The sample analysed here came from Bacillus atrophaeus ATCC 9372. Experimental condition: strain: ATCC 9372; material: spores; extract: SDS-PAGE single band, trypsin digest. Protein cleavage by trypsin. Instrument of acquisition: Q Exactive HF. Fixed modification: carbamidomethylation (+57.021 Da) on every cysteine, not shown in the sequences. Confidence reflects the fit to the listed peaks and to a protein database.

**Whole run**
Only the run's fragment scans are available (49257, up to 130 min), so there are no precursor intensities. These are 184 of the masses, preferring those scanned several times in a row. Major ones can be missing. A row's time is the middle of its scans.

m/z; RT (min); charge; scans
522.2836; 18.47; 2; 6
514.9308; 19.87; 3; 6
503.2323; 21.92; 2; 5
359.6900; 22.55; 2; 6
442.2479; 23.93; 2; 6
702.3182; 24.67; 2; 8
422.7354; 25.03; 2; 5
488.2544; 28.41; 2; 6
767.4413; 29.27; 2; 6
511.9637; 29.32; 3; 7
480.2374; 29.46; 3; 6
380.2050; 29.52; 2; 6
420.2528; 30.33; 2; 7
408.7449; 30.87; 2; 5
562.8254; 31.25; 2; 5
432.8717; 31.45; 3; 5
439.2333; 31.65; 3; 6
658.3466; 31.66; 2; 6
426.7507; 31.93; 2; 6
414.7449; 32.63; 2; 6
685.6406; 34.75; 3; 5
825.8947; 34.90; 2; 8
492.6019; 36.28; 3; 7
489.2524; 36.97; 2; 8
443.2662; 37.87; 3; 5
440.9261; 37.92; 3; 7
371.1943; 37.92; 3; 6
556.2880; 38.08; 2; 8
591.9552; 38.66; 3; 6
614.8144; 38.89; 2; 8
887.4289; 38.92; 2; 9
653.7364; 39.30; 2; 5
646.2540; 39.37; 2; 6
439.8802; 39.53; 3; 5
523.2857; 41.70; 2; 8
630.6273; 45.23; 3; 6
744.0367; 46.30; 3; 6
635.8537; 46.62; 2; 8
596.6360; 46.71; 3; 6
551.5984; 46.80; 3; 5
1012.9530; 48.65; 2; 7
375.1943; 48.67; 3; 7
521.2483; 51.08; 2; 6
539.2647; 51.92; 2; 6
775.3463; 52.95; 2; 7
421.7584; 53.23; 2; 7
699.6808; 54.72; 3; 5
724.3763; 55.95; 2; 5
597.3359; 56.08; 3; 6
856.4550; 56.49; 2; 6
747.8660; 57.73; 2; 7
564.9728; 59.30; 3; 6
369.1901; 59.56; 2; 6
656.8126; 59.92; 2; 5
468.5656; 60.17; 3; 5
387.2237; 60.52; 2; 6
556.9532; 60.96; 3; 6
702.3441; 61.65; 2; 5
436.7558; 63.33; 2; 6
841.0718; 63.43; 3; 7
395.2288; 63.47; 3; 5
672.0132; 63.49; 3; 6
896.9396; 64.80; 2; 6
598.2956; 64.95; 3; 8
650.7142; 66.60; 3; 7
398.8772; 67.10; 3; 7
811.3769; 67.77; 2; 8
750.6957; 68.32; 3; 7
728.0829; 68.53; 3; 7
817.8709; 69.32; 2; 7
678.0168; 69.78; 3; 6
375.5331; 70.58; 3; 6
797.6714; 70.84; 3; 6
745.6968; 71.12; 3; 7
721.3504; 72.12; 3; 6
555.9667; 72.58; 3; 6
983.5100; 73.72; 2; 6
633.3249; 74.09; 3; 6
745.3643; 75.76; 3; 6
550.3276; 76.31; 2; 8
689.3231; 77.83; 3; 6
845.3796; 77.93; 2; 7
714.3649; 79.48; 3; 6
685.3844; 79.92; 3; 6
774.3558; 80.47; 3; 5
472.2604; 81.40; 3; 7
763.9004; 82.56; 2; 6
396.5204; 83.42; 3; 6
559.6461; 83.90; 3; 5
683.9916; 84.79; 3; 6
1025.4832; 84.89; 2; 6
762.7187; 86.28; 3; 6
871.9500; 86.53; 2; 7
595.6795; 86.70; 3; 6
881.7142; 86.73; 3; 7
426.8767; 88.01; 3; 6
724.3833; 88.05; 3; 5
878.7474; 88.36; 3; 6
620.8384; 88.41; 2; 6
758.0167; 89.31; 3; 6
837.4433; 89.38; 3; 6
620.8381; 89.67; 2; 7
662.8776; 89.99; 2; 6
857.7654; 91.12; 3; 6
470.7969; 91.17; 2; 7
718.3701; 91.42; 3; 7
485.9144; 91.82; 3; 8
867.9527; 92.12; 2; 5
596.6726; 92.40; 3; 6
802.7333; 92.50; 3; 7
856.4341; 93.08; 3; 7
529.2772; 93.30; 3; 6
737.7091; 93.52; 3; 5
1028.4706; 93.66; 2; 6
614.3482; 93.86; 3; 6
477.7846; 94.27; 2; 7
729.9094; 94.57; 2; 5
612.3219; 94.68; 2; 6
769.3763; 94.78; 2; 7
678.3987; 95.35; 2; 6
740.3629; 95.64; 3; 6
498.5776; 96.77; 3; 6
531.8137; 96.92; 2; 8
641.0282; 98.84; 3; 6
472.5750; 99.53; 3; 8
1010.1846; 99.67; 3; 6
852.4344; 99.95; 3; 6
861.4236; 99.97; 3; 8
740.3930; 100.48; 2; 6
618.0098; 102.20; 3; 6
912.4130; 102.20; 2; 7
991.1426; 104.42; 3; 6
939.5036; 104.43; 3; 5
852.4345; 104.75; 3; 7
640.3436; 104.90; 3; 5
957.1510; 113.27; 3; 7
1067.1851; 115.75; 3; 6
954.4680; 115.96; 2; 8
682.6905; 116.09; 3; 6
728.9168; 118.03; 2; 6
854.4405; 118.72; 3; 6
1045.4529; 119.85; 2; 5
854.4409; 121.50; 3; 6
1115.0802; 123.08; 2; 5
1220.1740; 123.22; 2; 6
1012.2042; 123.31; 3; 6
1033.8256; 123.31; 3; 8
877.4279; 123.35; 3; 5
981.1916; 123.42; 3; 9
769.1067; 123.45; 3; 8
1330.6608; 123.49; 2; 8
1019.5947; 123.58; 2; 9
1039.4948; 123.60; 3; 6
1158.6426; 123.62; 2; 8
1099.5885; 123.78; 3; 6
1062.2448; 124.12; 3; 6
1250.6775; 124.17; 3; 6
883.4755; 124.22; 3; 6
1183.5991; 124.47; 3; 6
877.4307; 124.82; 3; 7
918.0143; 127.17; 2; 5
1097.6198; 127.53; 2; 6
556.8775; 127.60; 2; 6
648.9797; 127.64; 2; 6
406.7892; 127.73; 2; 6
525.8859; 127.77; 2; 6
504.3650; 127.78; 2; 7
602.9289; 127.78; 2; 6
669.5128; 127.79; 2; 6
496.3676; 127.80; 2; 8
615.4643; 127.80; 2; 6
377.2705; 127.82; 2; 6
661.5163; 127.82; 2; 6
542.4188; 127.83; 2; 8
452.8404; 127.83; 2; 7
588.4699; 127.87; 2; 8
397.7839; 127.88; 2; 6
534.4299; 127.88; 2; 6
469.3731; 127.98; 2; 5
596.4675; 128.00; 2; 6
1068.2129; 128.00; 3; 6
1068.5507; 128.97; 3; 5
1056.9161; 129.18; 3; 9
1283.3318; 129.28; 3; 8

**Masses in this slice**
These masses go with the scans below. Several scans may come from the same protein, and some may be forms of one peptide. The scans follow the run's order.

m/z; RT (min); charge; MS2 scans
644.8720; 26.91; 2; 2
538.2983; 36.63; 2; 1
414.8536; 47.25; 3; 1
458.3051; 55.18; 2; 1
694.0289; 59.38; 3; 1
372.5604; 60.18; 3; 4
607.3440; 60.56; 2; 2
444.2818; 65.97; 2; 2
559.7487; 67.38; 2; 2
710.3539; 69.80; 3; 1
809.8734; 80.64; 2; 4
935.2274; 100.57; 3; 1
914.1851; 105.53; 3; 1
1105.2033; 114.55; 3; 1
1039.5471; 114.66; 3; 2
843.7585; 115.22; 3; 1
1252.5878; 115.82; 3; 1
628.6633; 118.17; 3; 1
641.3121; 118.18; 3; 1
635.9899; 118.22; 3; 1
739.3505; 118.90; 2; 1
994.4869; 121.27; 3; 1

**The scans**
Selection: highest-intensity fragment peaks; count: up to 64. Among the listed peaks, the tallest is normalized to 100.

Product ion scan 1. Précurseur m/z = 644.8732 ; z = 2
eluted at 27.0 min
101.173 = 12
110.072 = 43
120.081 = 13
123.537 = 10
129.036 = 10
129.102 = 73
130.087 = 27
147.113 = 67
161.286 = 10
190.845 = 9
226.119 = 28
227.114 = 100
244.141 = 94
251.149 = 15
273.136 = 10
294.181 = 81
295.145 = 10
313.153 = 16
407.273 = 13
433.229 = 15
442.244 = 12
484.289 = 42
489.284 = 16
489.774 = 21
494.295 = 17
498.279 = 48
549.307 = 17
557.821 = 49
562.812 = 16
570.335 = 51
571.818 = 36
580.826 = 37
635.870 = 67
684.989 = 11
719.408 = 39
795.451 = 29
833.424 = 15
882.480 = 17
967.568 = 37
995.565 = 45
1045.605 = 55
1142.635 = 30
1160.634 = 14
Sequence: SRPTKPQSLFK (near certain, 99%)
Protein: CTP synthase (pyrG, A0ABN3ZDM4)
Fragment annotation: 120.081 [immonium F], 129.102 [y1-H2O], 130.087 [y1-NH3], 147.113 [y1], 226.119 [PQ internal], 227.114 [b2-NH3], 244.141 [b2], 294.181 [y2], 313.153 [PQS internal], 433.229 [b8-NH3 2+], 442.244 [b4], 489.284 [b9-H2O 2+], 489.774 [b9-NH3 2+], 494.295 [y4], 562.812 [b10-H2O 2+], 570.335 [b5], 571.818 [b10 2+], 635.870 [prec-H2O 2+], 719.408 [y6], 795.451 [b7], 882.480 [b8], 967.568 [a9], 995.565 [b9], 1045.605 [y9], 1142.635 [b10]

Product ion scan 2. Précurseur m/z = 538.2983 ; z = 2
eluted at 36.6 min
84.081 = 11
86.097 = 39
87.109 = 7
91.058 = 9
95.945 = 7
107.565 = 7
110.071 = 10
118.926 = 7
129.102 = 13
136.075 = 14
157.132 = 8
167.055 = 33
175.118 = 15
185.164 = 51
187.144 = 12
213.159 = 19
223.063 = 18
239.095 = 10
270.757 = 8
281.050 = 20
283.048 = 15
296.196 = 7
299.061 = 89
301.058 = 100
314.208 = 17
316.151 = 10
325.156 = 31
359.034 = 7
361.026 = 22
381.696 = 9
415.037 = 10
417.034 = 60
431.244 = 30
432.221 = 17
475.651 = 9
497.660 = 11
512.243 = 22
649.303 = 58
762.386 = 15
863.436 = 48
Sequence: LVTLHSSYR (near certain, 99%)
Protein: Metabolite transporter (BATR1942_20890, A0ABM5M4J4)
Fragment annotation: 86.097 [immonium L/I], 110.071 [immonium H], 136.075 [immonium Y], 175.118 [y1], 185.164 [a2], 213.159 [b2], 296.196 [b3-H2O], 314.208 [b3], 316.151 [y5-H2O 2+], 325.156 [y5 2+], 381.696 [y6 2+], 432.221 [y7 2+], 512.243 [y4], 649.303 [y5], 762.386 [y6], 863.436 [y7]

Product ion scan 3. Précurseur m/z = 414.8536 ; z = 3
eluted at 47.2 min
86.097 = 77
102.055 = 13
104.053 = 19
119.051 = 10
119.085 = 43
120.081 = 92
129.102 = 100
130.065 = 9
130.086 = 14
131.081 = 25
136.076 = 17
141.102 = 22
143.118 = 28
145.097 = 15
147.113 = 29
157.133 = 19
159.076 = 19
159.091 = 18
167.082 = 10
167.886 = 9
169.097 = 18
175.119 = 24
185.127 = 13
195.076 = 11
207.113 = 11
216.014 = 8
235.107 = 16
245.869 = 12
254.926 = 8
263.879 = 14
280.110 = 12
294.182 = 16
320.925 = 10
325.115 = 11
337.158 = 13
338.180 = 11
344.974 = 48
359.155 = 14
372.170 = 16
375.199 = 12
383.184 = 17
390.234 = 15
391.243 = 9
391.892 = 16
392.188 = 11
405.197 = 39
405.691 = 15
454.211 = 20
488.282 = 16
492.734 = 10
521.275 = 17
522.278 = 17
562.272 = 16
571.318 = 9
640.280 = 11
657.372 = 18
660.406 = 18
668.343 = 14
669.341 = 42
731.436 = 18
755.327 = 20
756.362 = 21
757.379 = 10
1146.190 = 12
Sequence: EETKDWCFK (near certain, 99%)
Protein: Zinc-type alcohol dehydrogenase-like protein (BATR1942_01760, A0ABM5LU97)
Fragment annotation: 102.055 [a1], 120.081 [immonium F], 129.102 [y1-H2O], 130.086 [y1-NH3], 147.113 [y1], 159.091 [immonium W], 294.182 [y2], 454.211 [y3], 492.734 [y7 2+], 755.327 [y5]

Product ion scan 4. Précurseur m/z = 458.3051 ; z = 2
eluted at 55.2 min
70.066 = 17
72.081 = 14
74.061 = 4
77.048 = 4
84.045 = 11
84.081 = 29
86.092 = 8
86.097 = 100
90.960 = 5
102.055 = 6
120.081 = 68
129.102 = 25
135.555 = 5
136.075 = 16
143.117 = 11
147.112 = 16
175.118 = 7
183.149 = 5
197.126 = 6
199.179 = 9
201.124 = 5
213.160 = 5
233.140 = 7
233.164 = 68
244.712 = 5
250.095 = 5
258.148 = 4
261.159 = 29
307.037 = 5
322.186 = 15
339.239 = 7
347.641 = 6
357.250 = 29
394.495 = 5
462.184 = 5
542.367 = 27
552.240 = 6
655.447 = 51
Sequence: FLIGKPLK (very likely, 95%)
Protein: Metabolite transporter (BATR1942_20890, A0ABM5M4J4)
Fragment annotation: 70.066 [immonium P], 84.081 [immonium K-NH3], 86.097 [immonium L/I], 120.081 [immonium F], 129.102 [y1-H2O], 147.112 [y1], 233.164 [a2], 261.159 [b2], 339.239 [y3-H2O], 357.250 [y3], 542.367 [y5], 655.447 [y6]

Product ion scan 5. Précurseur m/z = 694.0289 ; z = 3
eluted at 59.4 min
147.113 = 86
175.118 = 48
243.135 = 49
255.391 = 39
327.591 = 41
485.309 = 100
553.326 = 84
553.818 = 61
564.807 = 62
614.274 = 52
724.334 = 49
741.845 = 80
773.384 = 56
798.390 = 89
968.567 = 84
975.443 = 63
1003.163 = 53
Sequence: MGADHVINHHQELLPQLK (very likely, 90%)
Protein: Zinc-type alcohol dehydrogenase-like protein (BATR1942_01760, A0ABM5LU97)
Fragment annotation: 147.113 [y1], 243.135 [EL internal], 485.309 [y4], 553.326 [y9 2+], 724.334 [b7], 741.845 [b13 2+], 798.390 [b14 2+], 968.567 [y8], 975.443 [b9]

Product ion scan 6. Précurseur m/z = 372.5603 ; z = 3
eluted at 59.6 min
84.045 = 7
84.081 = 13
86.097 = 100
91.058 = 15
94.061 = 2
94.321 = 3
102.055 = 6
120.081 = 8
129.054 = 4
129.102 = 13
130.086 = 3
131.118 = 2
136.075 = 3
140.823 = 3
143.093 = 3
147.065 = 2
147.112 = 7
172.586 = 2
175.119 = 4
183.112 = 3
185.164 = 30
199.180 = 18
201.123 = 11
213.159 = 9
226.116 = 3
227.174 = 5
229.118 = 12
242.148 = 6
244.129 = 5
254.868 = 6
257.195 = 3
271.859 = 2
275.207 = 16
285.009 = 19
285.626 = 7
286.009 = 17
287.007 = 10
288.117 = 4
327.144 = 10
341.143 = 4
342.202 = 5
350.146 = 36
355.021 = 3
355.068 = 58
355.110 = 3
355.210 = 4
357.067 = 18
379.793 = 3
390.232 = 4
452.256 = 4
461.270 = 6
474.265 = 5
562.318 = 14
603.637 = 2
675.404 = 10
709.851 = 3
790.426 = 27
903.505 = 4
Sequence: VLIDLTADKK (near certain, 99%)
Protein: Cell division protein FtsX (BATR1942_15515, A0ABN3ZID1)
Fragment annotation: 84.081 [immonium K-NH3], 86.097 [immonium L/I], 129.102 [y1-H2O], 130.086 [y1-NH3], 147.112 [y1], 185.164 [a2], 213.159 [b2], 257.195 [y2-H2O], 275.207 [y2], 288.117 [TAD internal], 342.202 [LID internal], 390.232 [y3], 452.256 [y8 2+], 461.270 [y4], 562.318 [y5], 675.404 [y6], 790.426 [y7], 903.505 [y8]

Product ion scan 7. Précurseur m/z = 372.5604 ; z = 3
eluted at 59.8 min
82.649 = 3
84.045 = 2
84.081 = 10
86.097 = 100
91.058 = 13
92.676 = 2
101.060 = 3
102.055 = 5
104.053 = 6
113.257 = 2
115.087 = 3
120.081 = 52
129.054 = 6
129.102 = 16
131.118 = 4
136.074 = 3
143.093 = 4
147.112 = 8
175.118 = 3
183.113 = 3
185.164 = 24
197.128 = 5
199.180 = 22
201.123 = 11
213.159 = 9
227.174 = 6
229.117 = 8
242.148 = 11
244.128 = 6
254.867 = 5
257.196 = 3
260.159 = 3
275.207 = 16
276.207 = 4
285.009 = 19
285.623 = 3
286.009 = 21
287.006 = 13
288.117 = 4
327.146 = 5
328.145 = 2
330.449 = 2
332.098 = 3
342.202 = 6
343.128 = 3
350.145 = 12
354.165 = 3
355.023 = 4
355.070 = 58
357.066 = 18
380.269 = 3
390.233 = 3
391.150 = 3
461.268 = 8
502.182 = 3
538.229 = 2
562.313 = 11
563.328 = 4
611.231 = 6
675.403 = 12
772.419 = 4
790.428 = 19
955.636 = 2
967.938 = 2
Same precursor as scan 6 and at about the same time. Recurring here: scan 6's b2, y1, y2, y3, y4, y5, y6 and y7.
Sequence: VLIDLTADKK (near certain, 99%)
Protein: Cell division protein FtsX (BATR1942_15515, A0ABN3ZID1)
Fragment annotation: 84.081 [immonium K-NH3], 86.097 [immonium L/I], 129.102 [y1-H2O], 147.112 [y1], 185.164 [a2], 213.159 [b2], 257.196 [y2-H2O], 275.207 [y2], 288.117 [TAD internal], 342.202 [LID internal], 390.233 [y3], 461.268 [y4], 562.313 [y5], 675.403 [y6], 772.419 [y7-H2O], 790.428 [y7]

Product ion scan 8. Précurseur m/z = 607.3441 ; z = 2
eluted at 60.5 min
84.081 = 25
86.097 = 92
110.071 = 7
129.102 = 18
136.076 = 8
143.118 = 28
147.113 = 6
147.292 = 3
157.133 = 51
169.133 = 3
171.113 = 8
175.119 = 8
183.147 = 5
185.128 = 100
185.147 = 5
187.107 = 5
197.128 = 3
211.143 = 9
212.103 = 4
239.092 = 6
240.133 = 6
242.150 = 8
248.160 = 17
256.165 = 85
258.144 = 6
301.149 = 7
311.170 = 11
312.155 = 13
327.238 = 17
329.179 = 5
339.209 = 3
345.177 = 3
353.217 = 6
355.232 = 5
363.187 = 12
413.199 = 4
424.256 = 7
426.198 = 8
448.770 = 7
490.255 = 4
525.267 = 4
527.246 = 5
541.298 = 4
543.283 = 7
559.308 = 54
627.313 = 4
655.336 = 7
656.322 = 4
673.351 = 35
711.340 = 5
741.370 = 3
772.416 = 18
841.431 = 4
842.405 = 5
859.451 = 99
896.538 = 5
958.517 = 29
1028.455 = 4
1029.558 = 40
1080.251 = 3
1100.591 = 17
Sequence: IAAVSVNPVDTK (near certain, 99%)
Protein: Zinc-type alcohol dehydrogenase-like protein (BATR1942_01760, A0ABM5LU97)
Fragment annotation: 84.081 [immonium K-NH3], 86.097 [immonium L/I], 129.102 [y1-H2O], 143.118 [AV-CO internal], 147.113 [y1], 157.133 [a2], 169.133 [PV-CO internal], 171.113 [AV internal], 185.128 [b2], 187.107 [VS internal], 197.128 [PV internal], 212.103 [NP internal], 240.133 [AVS-H2O internal], 242.150 [AAV internal], 248.160 [y2], 256.165 [b3], 258.144 [AVS internal], 301.149 [SVN internal], 311.170 [VNP internal], 312.155 [PVD internal], 327.238 [a4], 329.179 [AAVS internal], 345.177 [y3-H2O], 355.232 [b4], 363.187 [y3], 413.199 [PVDT internal], 424.256 [b5-H2O], 426.198 [NPVD internal], 541.298 [y5-H2O], 559.308 [y5], 655.336 [y6-H2O], 656.322 [y6-NH3], 673.351 [y6], 772.416 [y7], 859.451 [y8], 958.517 [y9], 1029.558 [y10], 1100.591 [y11]

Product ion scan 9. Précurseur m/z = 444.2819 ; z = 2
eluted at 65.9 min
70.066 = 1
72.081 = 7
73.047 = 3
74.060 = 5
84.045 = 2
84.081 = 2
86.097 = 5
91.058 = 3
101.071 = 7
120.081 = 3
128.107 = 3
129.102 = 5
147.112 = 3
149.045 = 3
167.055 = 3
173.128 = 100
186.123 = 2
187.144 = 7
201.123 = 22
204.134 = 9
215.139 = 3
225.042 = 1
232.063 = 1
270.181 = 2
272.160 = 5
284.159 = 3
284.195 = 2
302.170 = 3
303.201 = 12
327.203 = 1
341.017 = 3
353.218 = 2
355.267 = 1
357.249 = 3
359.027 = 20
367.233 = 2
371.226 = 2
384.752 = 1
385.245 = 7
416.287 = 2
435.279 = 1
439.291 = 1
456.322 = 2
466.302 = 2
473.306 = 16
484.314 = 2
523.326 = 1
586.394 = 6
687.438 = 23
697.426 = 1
Sequence: TVTIGLVGK (near certain, 99%)
Protein: CTP synthase (pyrG, A0ABN3ZDM4)
Fragment annotation: 72.081 [immonium V], 74.060 [a1], 84.081 [immonium K-NH3], 86.097 [immonium L/I], 129.102 [y1-H2O], 147.112 [y1], 173.128 [a2], 186.123 [y2-H2O], 187.144 [TI-CO internal], 201.123 [b2], 204.134 [y2], 215.139 [TI internal], 270.181 [GLV internal], 272.160 [TIG internal], 284.159 [b3-H2O], 284.195 [IGL internal], 302.170 [b3], 303.201 [y3], 327.203 [GLVG internal], 371.226 [VTIG internal], 384.752 [y8-H2O 2+], 385.245 [y8-NH3 2+], 416.287 [y4], 435.279 [prec-H2O 2+], 473.306 [y5], 586.394 [y6], 687.438 [y7]

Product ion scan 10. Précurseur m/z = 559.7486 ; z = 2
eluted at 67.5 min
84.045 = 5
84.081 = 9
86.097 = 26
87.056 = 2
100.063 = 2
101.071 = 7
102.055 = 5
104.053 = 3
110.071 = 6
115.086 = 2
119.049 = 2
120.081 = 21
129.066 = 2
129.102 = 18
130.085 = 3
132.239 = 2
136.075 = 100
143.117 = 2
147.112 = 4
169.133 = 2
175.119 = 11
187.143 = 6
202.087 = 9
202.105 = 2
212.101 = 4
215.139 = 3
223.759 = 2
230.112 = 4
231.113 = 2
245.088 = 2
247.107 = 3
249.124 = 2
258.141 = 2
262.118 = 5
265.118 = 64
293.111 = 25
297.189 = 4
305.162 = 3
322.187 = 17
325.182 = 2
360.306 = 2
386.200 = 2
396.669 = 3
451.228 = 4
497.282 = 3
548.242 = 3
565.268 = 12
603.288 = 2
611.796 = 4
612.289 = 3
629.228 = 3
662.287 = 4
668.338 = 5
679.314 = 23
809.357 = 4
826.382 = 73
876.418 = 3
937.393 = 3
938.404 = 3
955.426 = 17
Sequence: YEFNNEFR (near certain, 99%)
Protein: CTP synthase (pyrG, A0ABN3ZDM4)
Fragment annotation: 84.045 [immonium E-H2O], 87.056 [immonium N], 102.055 [immonium E], 120.081 [immonium F], 136.075 [immonium Y], 175.119 [y1], 262.118 [FN internal], 265.118 [a2], 293.111 [b2], 305.162 [y2-NH3], 322.187 [y2], 451.228 [y3], 548.242 [y4-NH3], 565.268 [y4], 662.287 [y5-NH3], 679.314 [y5], 809.357 [y6-NH3], 826.382 [y6], 938.404 [y7-NH3], 955.426 [y7]

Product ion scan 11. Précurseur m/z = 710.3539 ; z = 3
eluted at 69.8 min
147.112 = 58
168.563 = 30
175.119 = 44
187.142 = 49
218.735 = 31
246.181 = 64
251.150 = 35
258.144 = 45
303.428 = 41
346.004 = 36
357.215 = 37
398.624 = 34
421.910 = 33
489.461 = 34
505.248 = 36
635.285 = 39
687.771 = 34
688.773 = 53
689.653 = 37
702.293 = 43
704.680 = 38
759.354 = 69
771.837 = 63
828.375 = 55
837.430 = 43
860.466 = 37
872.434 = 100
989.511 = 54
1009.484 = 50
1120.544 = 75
Sequence: SGLEKEDLHMESEGIVEVK (near certain, 99%)
Protein: Peroxiredoxin-related protein (BATR1942_06445, A0ABN3ZBS7)
Fragment annotation: 147.112 [y1], 246.181 [y2], 251.150 [LH internal], 258.144 [b3], 357.215 [y3-H2O], 505.248 [b9 2+], 635.285 [b11 2+], 704.680 [prec-NH3 3+], 759.354 [b7], 771.837 [b14 2+], 828.375 [b15 2+], 860.466 [y8], 872.434 [b8], 989.511 [y9], 1009.484 [b9], 1120.544 [y10]

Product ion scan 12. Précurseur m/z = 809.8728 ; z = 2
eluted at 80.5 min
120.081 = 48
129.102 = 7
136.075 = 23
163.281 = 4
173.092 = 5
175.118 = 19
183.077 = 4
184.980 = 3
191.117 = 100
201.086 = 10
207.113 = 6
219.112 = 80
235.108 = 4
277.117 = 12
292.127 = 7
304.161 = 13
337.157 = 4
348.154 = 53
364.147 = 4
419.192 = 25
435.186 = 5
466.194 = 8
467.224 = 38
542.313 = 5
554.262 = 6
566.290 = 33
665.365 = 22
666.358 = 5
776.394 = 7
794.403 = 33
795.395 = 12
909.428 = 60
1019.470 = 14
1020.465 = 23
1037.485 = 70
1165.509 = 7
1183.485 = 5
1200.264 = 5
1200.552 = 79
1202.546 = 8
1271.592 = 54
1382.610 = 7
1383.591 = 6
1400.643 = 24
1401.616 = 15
Sequence: AFEAYQDEVVYER (near certain, 99%)
Protein: CTP synthase (pyrG, A0ABN3ZDM4)
Fragment annotation: 120.081 [immonium F], 136.075 [immonium Y], 173.092 [EA-CO internal], 175.118 [y1], 183.077 [EA-H2O internal], 191.117 [a2], 201.086 [EA internal], 207.113 [AY-CO internal], 219.112 [b2], 235.108 [AY internal], 277.117 [FE internal], 292.127 [YQ internal], 304.161 [y2], 348.154 [b3], 364.147 [EAY internal], 419.192 [b4], 467.224 [y3], 566.290 [y4], 665.365 [y5], 776.394 [y6-H2O], 794.403 [y6], 909.428 [y7], 1019.470 [y8-H2O], 1020.465 [y8-NH3], 1037.485 [y8], 1200.552 [y9], 1271.592 [y10], 1382.610 [y11-H2O], 1383.591 [y11-NH3]

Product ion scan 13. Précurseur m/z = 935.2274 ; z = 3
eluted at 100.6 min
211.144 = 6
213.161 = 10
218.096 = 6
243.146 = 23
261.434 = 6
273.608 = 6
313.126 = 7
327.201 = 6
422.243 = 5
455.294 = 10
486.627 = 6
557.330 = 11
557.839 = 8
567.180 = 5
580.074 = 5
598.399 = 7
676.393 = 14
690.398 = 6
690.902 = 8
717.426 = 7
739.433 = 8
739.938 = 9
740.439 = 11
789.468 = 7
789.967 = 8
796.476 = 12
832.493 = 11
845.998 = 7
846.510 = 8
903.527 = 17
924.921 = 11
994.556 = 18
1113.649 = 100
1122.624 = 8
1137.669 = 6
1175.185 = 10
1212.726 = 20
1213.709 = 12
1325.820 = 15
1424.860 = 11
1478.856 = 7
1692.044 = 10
Sequence: IVNKPAEEIKGTVVIVPIAGVTTVVEK (very likely, 90%)
Protein: Metabolite transporter (BATR1942_20890, A0ABM5M4J4)
Fragment annotation: 211.144 [PI internal], 213.161 [b2], 243.146 [NK internal], 327.201 [b3], 455.294 [b4], 557.330 [y11 2+], 676.393 [y6], 690.398 [b13 2+], 690.902 [b13 2+ 13C], 739.938 [b14 2+], 740.439 [b14 2+ 13C], 796.476 [b15 2+], 832.493 [y8], 845.998 [b16 2+], 903.527 [y9], 994.556 [b9], 1113.649 [y11], 1175.185 [y23 2+], 1212.726 [y12], 1325.820 [y13], 1424.860 [y14], 1478.856 [b14]

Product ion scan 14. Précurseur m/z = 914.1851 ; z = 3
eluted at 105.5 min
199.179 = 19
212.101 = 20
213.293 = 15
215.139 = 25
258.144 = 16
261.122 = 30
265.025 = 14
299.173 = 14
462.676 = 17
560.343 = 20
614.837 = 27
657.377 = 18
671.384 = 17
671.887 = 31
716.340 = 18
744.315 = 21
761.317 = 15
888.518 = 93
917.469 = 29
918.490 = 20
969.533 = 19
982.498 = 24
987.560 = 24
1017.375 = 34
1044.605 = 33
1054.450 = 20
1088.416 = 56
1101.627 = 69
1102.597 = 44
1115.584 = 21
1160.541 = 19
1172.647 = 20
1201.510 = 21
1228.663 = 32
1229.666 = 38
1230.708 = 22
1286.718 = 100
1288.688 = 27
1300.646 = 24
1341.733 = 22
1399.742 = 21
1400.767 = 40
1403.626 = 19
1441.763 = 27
Sequence: ITKEDEGKTILIIGGAGGVGSIATQLAK (very likely, 90%)
Protein: Zinc-type alcohol dehydrogenase-like protein (BATR1942_01760, A0ABM5LU97)
Fragment annotation: 215.139 [b2], 258.144 [KE internal], 299.173 [IGGA internal], 560.343 [y5], 614.837 [b11 2+], 671.384 [b12 2+], 716.340 [b6], 888.518 [y9], 1044.605 [y11], 1101.627 [y12], 1115.584 [b10], 1172.647 [y13], 1228.663 [b11], 1229.666 [y14], 1286.718 [y15]

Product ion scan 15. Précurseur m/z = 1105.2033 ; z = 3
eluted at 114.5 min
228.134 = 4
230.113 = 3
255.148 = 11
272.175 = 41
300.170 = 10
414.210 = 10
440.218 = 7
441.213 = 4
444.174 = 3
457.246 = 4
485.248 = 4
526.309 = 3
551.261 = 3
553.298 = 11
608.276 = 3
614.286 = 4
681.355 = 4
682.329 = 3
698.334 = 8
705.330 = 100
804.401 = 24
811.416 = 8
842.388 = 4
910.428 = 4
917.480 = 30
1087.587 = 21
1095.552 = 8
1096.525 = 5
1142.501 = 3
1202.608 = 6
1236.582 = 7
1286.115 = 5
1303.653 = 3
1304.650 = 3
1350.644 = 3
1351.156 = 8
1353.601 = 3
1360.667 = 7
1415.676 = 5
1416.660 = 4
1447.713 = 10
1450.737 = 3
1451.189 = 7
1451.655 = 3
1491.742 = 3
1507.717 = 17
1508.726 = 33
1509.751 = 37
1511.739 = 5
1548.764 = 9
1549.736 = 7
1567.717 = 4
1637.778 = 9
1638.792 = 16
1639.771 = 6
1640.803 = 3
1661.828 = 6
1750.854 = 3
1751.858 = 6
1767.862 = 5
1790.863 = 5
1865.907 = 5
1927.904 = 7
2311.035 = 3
Sequence: WINAEEVTESNIHELTSGTDGIIVPGGFGDR (near certain, 99%)
Protein: CTP synthase (pyrG, A0ABN3ZDM4)
Fragment annotation: 228.134 [IN internal], 272.175 [a2], 300.170 [b2], 414.210 [b3], 485.248 [b4], 551.261 [y5], 608.276 [y6], 614.286 [b5], 705.330 [y7], 804.401 [y8], 842.388 [b7], 917.480 [y9], 1087.587 [y11], 1142.501 [b21 2+], 1202.608 [y12], 1236.582 [y24 2+], 1286.115 [y25 2+], 1303.653 [y13], 1304.650 [y13 13C], 1350.644 [y26 2+], 1351.156 [y26 2+ 13C], 1360.667 [y14], 1447.713 [y15], 1507.717 [y29 2+], 1548.764 [y16], 1661.828 [y17], 1790.863 [y18], 1927.904 [y19]

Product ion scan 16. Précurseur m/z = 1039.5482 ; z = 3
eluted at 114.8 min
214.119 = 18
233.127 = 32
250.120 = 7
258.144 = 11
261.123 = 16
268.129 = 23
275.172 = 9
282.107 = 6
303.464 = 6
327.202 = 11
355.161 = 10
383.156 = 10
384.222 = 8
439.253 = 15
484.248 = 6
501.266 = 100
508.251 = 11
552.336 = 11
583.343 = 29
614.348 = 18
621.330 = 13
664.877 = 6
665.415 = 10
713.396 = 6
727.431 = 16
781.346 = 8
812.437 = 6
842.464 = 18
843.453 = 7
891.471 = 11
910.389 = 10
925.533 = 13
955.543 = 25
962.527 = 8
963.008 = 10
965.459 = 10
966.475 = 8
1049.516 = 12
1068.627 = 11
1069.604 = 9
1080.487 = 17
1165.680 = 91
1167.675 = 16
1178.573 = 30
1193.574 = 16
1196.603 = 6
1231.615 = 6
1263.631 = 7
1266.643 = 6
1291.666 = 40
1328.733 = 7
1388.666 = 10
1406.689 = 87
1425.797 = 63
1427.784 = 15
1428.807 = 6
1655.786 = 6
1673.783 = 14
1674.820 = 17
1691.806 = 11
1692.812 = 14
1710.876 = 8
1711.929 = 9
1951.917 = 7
Sequence: NVLGLEGAHSAEIDPSTPYPIIDLLPEQK (near certain, 99%)
Protein: CTP synthase (pyrG, A0ABN3ZDM4)
Fragment annotation: 214.119 [b2], 233.127 [PY-CO internal], 258.144 [y2-NH3], 261.123 [PY internal], 275.172 [y2], 327.202 [b3], 355.161 [PEQ internal], 384.222 [b4], 439.253 [PIID internal], 484.248 [y4-NH3], 501.266 [y4], 552.336 [PIIDL internal], 583.343 [y10 2+], 614.348 [y5], 664.877 [y11 2+], 713.396 [y12 2+], 727.431 [y6], 842.464 [y7], 891.471 [b9], 955.543 [y8], 1068.627 [y9], 1165.680 [y10], 1178.573 [b12], 1291.666 [b13], 1328.733 [y11], 1388.666 [b14-H2O], 1406.689 [b14], 1425.797 [y12], 1673.783 [b17-H2O], 1674.820 [b17-NH3], 1691.806 [b17], 1692.812 [b17 13C], 1951.917 [b19]

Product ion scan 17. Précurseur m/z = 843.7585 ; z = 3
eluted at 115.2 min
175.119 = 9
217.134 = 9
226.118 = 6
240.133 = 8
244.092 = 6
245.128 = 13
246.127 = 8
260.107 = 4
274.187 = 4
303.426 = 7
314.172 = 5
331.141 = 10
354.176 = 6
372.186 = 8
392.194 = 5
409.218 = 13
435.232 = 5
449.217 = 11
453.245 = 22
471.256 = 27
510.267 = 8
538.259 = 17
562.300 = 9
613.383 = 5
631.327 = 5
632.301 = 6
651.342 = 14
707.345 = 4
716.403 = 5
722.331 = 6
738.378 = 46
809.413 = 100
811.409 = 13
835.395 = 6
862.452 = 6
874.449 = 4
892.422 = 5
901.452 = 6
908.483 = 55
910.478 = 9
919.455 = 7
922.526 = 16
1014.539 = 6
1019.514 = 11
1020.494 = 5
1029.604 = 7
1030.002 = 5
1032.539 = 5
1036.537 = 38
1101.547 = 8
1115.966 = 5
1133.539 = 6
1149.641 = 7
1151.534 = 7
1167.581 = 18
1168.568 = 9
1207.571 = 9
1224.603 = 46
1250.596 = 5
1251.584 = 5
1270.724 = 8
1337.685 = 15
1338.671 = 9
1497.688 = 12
Sequence: ENKVPFFGICLGMQVASIEYAR (near certain, 99%)
Protein: CTP synthase (pyrG, A0ABN3ZDM4)
Fragment annotation: 175.119 [y1], 217.134 [PF-CO internal], 244.092 [b2], 245.128 [PF internal], 260.107 [MQ internal], 331.141 [GIC internal], 354.176 [b3-H2O], 372.186 [b3], 392.194 [y3-NH3], 409.218 [y3], 449.217 [PFFG internal], 453.245 [b4-H2O], 471.256 [b4], 510.267 [y9-NH3 2+], 538.259 [y4], 562.300 [PFFGI internal], 651.342 [y5], 722.331 [PFFGIC internal], 738.378 [y6], 809.413 [y7], 862.452 [b7], 901.452 [b8-H2O], 908.483 [y8], 919.455 [b8], 1014.539 [b9-H2O], 1019.514 [y9-NH3], 1030.002 [y18 2+], 1032.539 [b9], 1036.537 [y9], 1133.539 [b20-H2O 2+], 1167.581 [y10], 1207.571 [y11-NH3], 1224.603 [y11], 1337.685 [y12]

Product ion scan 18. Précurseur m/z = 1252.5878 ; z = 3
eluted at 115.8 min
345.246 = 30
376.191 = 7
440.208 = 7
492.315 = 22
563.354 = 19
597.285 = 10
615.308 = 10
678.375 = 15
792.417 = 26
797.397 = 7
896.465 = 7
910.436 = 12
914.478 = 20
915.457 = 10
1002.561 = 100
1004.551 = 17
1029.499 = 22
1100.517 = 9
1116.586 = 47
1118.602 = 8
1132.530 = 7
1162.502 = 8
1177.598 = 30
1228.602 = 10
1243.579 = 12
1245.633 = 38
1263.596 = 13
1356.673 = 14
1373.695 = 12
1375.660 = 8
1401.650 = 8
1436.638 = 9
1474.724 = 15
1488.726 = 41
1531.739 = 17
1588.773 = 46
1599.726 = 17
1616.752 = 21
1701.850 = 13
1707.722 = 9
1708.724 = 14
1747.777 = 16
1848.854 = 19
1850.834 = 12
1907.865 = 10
Sequence: EKELDSLVDSFGDSGQSLTMQDQENPLNDAFVVK (very likely, 90%)
Protein: Cell division protein FtsX (BATR1942_15515, A0ABN3ZID1)
Fragment annotation: 345.246 [y3], 440.208 [PLND internal], 492.315 [y4], 563.354 [y5], 597.285 [b5-H2O], 678.375 [y6], 792.417 [y7], 797.397 [b7-H2O], 896.465 [b8-H2O], 914.478 [b8], 1002.561 [y9], 1029.499 [b9], 1116.586 [y10], 1228.602 [y11-NH3], 1245.633 [y11], 1263.596 [b11], 1356.673 [y12-NH3], 1373.695 [y12], 1488.726 [y13], 1599.726 [y14-NH3], 1616.752 [y14], 1707.722 [b16], 1708.724 [b16 13C], 1848.854 [y16], 1907.865 [b18]

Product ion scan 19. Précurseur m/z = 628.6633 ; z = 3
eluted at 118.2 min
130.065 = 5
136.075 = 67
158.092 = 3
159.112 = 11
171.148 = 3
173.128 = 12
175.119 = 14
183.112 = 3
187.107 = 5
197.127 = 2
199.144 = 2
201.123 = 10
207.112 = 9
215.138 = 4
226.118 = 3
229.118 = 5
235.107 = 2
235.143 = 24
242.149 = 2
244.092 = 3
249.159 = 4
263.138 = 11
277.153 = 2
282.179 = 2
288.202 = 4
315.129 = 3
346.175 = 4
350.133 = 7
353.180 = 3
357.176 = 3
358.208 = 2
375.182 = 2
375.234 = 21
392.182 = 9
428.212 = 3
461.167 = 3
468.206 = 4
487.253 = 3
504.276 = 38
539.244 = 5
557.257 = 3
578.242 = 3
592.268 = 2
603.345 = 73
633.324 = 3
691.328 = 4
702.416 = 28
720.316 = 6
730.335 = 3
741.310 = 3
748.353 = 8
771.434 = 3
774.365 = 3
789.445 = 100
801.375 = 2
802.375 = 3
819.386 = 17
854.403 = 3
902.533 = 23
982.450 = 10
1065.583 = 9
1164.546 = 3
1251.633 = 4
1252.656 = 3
Sequence: YVELQDAYISVVESLR (near certain, 99%)
Protein: CTP synthase (pyrG, A0ABN3ZDM4)
Fragment annotation: 136.075 [immonium Y], 158.092 [y1-NH3], 159.112 [SV-CO internal], 171.148 [VV-CO internal], 173.128 [IS-CO internal], 175.119 [y1], 183.112 [IS-H2O internal], 187.107 [SV internal], 199.144 [VV internal], 201.123 [IS internal], 207.112 [AY-CO internal], 229.118 [VE internal], 235.107 [AY internal], 235.143 [a2], 242.149 [LQ internal], 244.092 [QD internal], 249.159 [YI-CO internal], 263.138 [b2], 277.153 [YI internal], 288.202 [y2], 315.129 [QDA internal], 350.133 [DAY internal], 357.176 [LQD internal], 358.208 [y3-NH3], 375.234 [y3], 392.182 [b3], 428.212 [LQDA internal], 487.253 [b4-H2O], 504.276 [y4], 603.345 [y5], 633.324 [b5], 702.416 [y6], 730.335 [b6-H2O], 748.353 [b6], 771.434 [y7-H2O], 789.445 [y7], 801.375 [b7-H2O], 819.386 [b7], 902.533 [y8], 982.450 [b8], 1065.583 [y9], 1164.546 [b10-H2O]

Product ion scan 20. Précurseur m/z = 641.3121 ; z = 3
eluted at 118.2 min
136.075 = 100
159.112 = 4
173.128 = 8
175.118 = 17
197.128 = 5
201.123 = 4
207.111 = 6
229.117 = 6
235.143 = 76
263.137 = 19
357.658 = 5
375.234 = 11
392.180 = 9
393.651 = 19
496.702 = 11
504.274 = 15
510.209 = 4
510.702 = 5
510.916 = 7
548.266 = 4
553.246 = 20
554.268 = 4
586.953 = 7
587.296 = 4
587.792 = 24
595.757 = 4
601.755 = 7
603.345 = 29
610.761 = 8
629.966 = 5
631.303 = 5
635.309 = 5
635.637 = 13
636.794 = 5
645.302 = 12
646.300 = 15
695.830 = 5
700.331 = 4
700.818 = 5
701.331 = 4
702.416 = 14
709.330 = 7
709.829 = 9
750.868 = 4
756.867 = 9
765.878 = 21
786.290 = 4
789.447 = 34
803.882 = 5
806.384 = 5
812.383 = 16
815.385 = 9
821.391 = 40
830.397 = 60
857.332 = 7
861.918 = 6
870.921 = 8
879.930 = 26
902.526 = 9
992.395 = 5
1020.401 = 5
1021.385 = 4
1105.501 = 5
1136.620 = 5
Relative to scan 19, this peptide measures about 37.95 Da heavier. The peaks in common include that scan's b3, y1, y3, y4, y5, y6, y7 and y8. Moved by the same mass: scan 19's b6 to 786.290, b7 to 857.332, b8 to 1020.401.
Sequence: YVELQDAYISVVESLR plus a calcium ion in place of two protons (+37.947 Da), site not determined (very likely, 90%)
Protein: CTP synthase (pyrG, A0ABN3ZDM4)
Fragment annotation: 136.075 [immonium Y], 173.128 [IS-CO internal], 175.118 [y1], 201.123 [IS internal], 229.117 [VE internal], 235.143 [a2], 263.137 [b2], 375.234 [y3], 392.180 [b3], 504.274 [y4], 510.916 [y13 3+], 586.953 [y15 3+], 603.345 [y5], 635.309 [prec-H2O 3+], 635.637 [prec-NH3 3+], 636.794 [y11-NH3 2+], 645.302 [y11 2+], 700.331 [y12-H2O 2+], 700.818 [y12-NH3 2+], 702.416 [y6], 709.330 [y12 2+], 709.829 [y12 2+ 13C], 756.867 [y13-H2O 2+], 765.878 [y13 2+], 786.290 [b6], 789.447 [y7], 821.391 [y14-H2O 2+], 830.397 [y14 2+], 857.332 [b7], 870.921 [y15-H2O 2+], 879.930 [y15 2+], 902.526 [y8], 992.395 [a8], 1020.401 [b8], 1136.620 [y10]

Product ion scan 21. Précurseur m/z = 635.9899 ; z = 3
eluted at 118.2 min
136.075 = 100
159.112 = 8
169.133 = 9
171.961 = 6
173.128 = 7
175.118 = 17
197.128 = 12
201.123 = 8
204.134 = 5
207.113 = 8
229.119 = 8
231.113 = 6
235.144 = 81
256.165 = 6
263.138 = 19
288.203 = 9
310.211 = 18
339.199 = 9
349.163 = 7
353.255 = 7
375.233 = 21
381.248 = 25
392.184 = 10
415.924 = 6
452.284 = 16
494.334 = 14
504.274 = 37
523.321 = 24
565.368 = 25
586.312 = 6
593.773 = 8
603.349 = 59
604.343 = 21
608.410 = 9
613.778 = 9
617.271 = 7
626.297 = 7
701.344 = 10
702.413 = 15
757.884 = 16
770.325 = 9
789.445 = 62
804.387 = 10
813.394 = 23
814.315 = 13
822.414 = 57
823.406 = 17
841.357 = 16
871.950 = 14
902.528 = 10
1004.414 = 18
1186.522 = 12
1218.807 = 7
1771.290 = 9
Relative to scan 19, the neutral mass is about 21.98 Da heavier. Shared peaks include that scan's y1, y2, y3, y4, y5, y6, y7 and y8. Moved by the same mass: that scan's b6 to 770.325, b7 to 841.357, b8 to 1004.414.
Sequence: YVELQDAYISVVESLR, carrying a sodium ion in place of a proton (+21.982 Da) at an undetermined site (very likely, 90%)
Protein: CTP synthase (pyrG, A0ABN3ZDM4)
Fragment annotation: 136.075 [immonium Y], 173.128 [IS-CO internal], 175.118 [y1], 201.123 [IS internal], 229.119 [VE internal], 235.144 [a2], 263.138 [b2], 288.203 [y2], 375.233 [y3], 392.184 [b3], 504.274 [y4], 586.312 [y5-NH3], 603.349 [y5], 701.344 [y12 2+], 702.413 [y6], 757.884 [y13 2+], 770.325 [b6], 789.445 [y7], 822.414 [y14 2+], 841.357 [b7], 871.950 [y15 2+], 902.528 [y8], 1004.414 [b8], 1186.522 [b10-H2O]

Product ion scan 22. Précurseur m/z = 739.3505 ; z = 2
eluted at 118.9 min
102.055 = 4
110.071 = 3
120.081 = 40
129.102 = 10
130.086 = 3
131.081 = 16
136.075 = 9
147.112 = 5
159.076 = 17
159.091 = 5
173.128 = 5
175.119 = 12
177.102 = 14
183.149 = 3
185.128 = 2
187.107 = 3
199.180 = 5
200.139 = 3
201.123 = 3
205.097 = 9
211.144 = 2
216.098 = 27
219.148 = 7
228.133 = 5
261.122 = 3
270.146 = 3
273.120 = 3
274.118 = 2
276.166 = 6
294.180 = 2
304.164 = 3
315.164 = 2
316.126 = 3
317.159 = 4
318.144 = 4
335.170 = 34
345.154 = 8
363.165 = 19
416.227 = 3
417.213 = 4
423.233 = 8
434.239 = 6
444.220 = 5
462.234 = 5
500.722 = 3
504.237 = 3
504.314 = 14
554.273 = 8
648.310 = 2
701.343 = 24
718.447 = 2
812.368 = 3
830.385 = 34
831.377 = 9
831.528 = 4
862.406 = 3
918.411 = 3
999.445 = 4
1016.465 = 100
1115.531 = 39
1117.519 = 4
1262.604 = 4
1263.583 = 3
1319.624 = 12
Sequence: SAGFVWEFMFTR (near certain, 99%)
Protein: Zinc-type alcohol dehydrogenase-like protein (BATR1942_01760, A0ABM5LU97)
Fragment annotation: 102.055 [immonium E], 120.081 [immonium F], 131.081 [a2], 159.076 [b2], 159.091 [immonium W], 175.119 [y1], 177.102 [GF-CO internal], 205.097 [GF internal], 216.098 [b3], 276.166 [y2], 304.164 [GFV internal], 316.126 [WE internal], 335.170 [a4], 345.154 [b4-H2O], 363.165 [b4], 423.233 [y3], 434.239 [a5], 444.220 [b5-H2O], 462.234 [b5], 554.273 [y4], 648.310 [b6], 701.343 [y5], 812.368 [y6-H2O], 830.385 [y6], 999.445 [y7-NH3], 1016.465 [y7], 1115.531 [y8], 1262.604 [y9], 1319.624 [y10]

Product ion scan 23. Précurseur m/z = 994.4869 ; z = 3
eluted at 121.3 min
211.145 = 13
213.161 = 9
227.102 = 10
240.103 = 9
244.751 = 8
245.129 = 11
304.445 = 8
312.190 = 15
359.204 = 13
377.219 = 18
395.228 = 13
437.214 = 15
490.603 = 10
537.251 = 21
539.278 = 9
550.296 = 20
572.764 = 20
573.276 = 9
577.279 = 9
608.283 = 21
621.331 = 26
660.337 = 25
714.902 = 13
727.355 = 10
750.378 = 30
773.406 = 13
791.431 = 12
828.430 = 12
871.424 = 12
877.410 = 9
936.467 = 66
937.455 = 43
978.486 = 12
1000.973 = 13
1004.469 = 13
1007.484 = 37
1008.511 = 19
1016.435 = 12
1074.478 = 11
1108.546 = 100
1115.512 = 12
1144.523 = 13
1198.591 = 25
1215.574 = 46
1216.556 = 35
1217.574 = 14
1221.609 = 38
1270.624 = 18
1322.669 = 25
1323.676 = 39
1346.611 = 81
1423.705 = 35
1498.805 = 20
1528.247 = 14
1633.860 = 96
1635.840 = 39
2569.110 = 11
Sequence: KPESLSCAEAAAMPLTTLTAWEALFDR selected as M+2 (very likely, 90%)
Protein: Zinc-type alcohol dehydrogenase-like protein (BATR1942_01760, A0ABM5LU97)
Fragment annotation: 211.145 [PL internal], 227.102 [PE internal], 312.190 [PLT internal], 437.214 [y3], 537.251 [b10 2+], 550.296 [y4], 572.764 [b11 2+], 608.283 [b12 2+], 621.331 [y5], 750.378 [y6], 871.424 [b17-NH3 2+], 936.467 [y7], 978.486 [b19-NH3 2+], 1007.484 [y8], 1108.546 [y9], 1144.523 [b11], 1215.574 [b12], 1221.609 [y10], 1322.669 [y11], 1323.676 [y11 13C], 1346.611 [b13], 1423.705 [y12], 1633.860 [y14]

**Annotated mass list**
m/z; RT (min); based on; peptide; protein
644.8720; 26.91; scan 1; SRPTKPQSLFK; pyrG
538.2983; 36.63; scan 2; LVTLHSSYR; Metabolite transporter (A0ABM5M4J4)
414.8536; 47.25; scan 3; EETKDWCFK; Zinc-type alcohol dehydrogenase-like protein (A0ABM5LU97)
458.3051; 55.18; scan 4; FLIGKPLK; Metabolite transporter (A0ABM5M4J4)
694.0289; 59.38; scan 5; MGADHVINHHQELLPQLK; Zinc-type alcohol dehydrogenase-like protein (A0ABM5LU97)
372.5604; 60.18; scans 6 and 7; VLIDLTADKK; Cell division protein FtsX (A0ABN3ZID1)
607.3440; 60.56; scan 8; IAAVSVNPVDTK; Zinc-type alcohol dehydrogenase-like protein (A0ABM5LU97)
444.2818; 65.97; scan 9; TVTIGLVGK; pyrG
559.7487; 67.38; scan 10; YEFNNEFR; pyrG
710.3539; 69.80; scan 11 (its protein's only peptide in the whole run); SGLEKEDLHMESEGIVEVK; Peroxiredoxin-related protein (A0ABN3ZBS7) (rests on one peptide)
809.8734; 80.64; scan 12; AFEAYQDEVVYER; pyrG
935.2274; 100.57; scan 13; IVNKPAEEIKGTVVIVPIAGVTTVVEK; Metabolite transporter (A0ABM5M4J4)
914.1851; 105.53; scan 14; ITKEDEGKTILIIGGAGGVGSIATQLAK; Zinc-type alcohol dehydrogenase-like protein (A0ABM5LU97)
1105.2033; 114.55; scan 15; WINAEEVTESNIHELTSGTDGIIVPGGFGDR; pyrG
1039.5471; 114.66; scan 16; NVLGLEGAHSAEIDPSTPYPIIDLLPEQK; pyrG
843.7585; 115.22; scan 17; ENKVPFFGICLGMQVASIEYAR; pyrG
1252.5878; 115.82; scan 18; EKELDSLVDSFGDSGQSLTMQDQENPLNDAFVVK; Cell division protein FtsX (A0ABN3ZID1)
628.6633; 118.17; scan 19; YVELQDAYISVVESLR; pyrG
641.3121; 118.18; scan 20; YVELQDAYISVVESLR plus a calcium ion in place of two protons (+37.947 Da), site not determined; pyrG
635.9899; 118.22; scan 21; YVELQDAYISVVESLR with a sodium ion in place of a proton (+21.982 Da); the site is not settled; pyrG
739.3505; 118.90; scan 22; SAGFVWEFMFTR; Zinc-type alcohol dehydrogenase-like protein (A0ABM5LU97)
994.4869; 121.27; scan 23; KPESLSCAEAAAMPLTTLTAWEALFDR selected as M+2; Zinc-type alcohol dehydrogenase-like protein (A0ABM5LU97)

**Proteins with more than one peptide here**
- Scans 1, 9, 10, 12, 15, 16, 17, 19, 20 and 21: 8 peptides of CTP synthase (pyrG, A0ABN3ZDM4). These scans cover residues 290-314, 328-358, 372-422, 446-458, 463-470 and 512-522 of its 535 residues.
- Scans 2, 4 and 13: 3 peptides of Metabolite transporter (BATR1942_20890, A0ABM5M4J4). These scans cover residues 8-15, 462-488 and 528-536 of its 606 residues.
- Scans 3, 5, 8, 14, 22 and 23: 6 peptides of Zinc-type alcohol dehydrogenase-like protein (BATR1942_01760, A0ABM5LU97). These scans cover residues 37-48, 113-139, 142-169, 182-208 and 260-271 of its 335 residues.
- Scans 6, 7 and 18: 2 peptides of Cell division protein FtsX (BATR1942_15515, A0ABN3ZID1). These scans cover residues 62-71 and 95-128 of its 296 residues.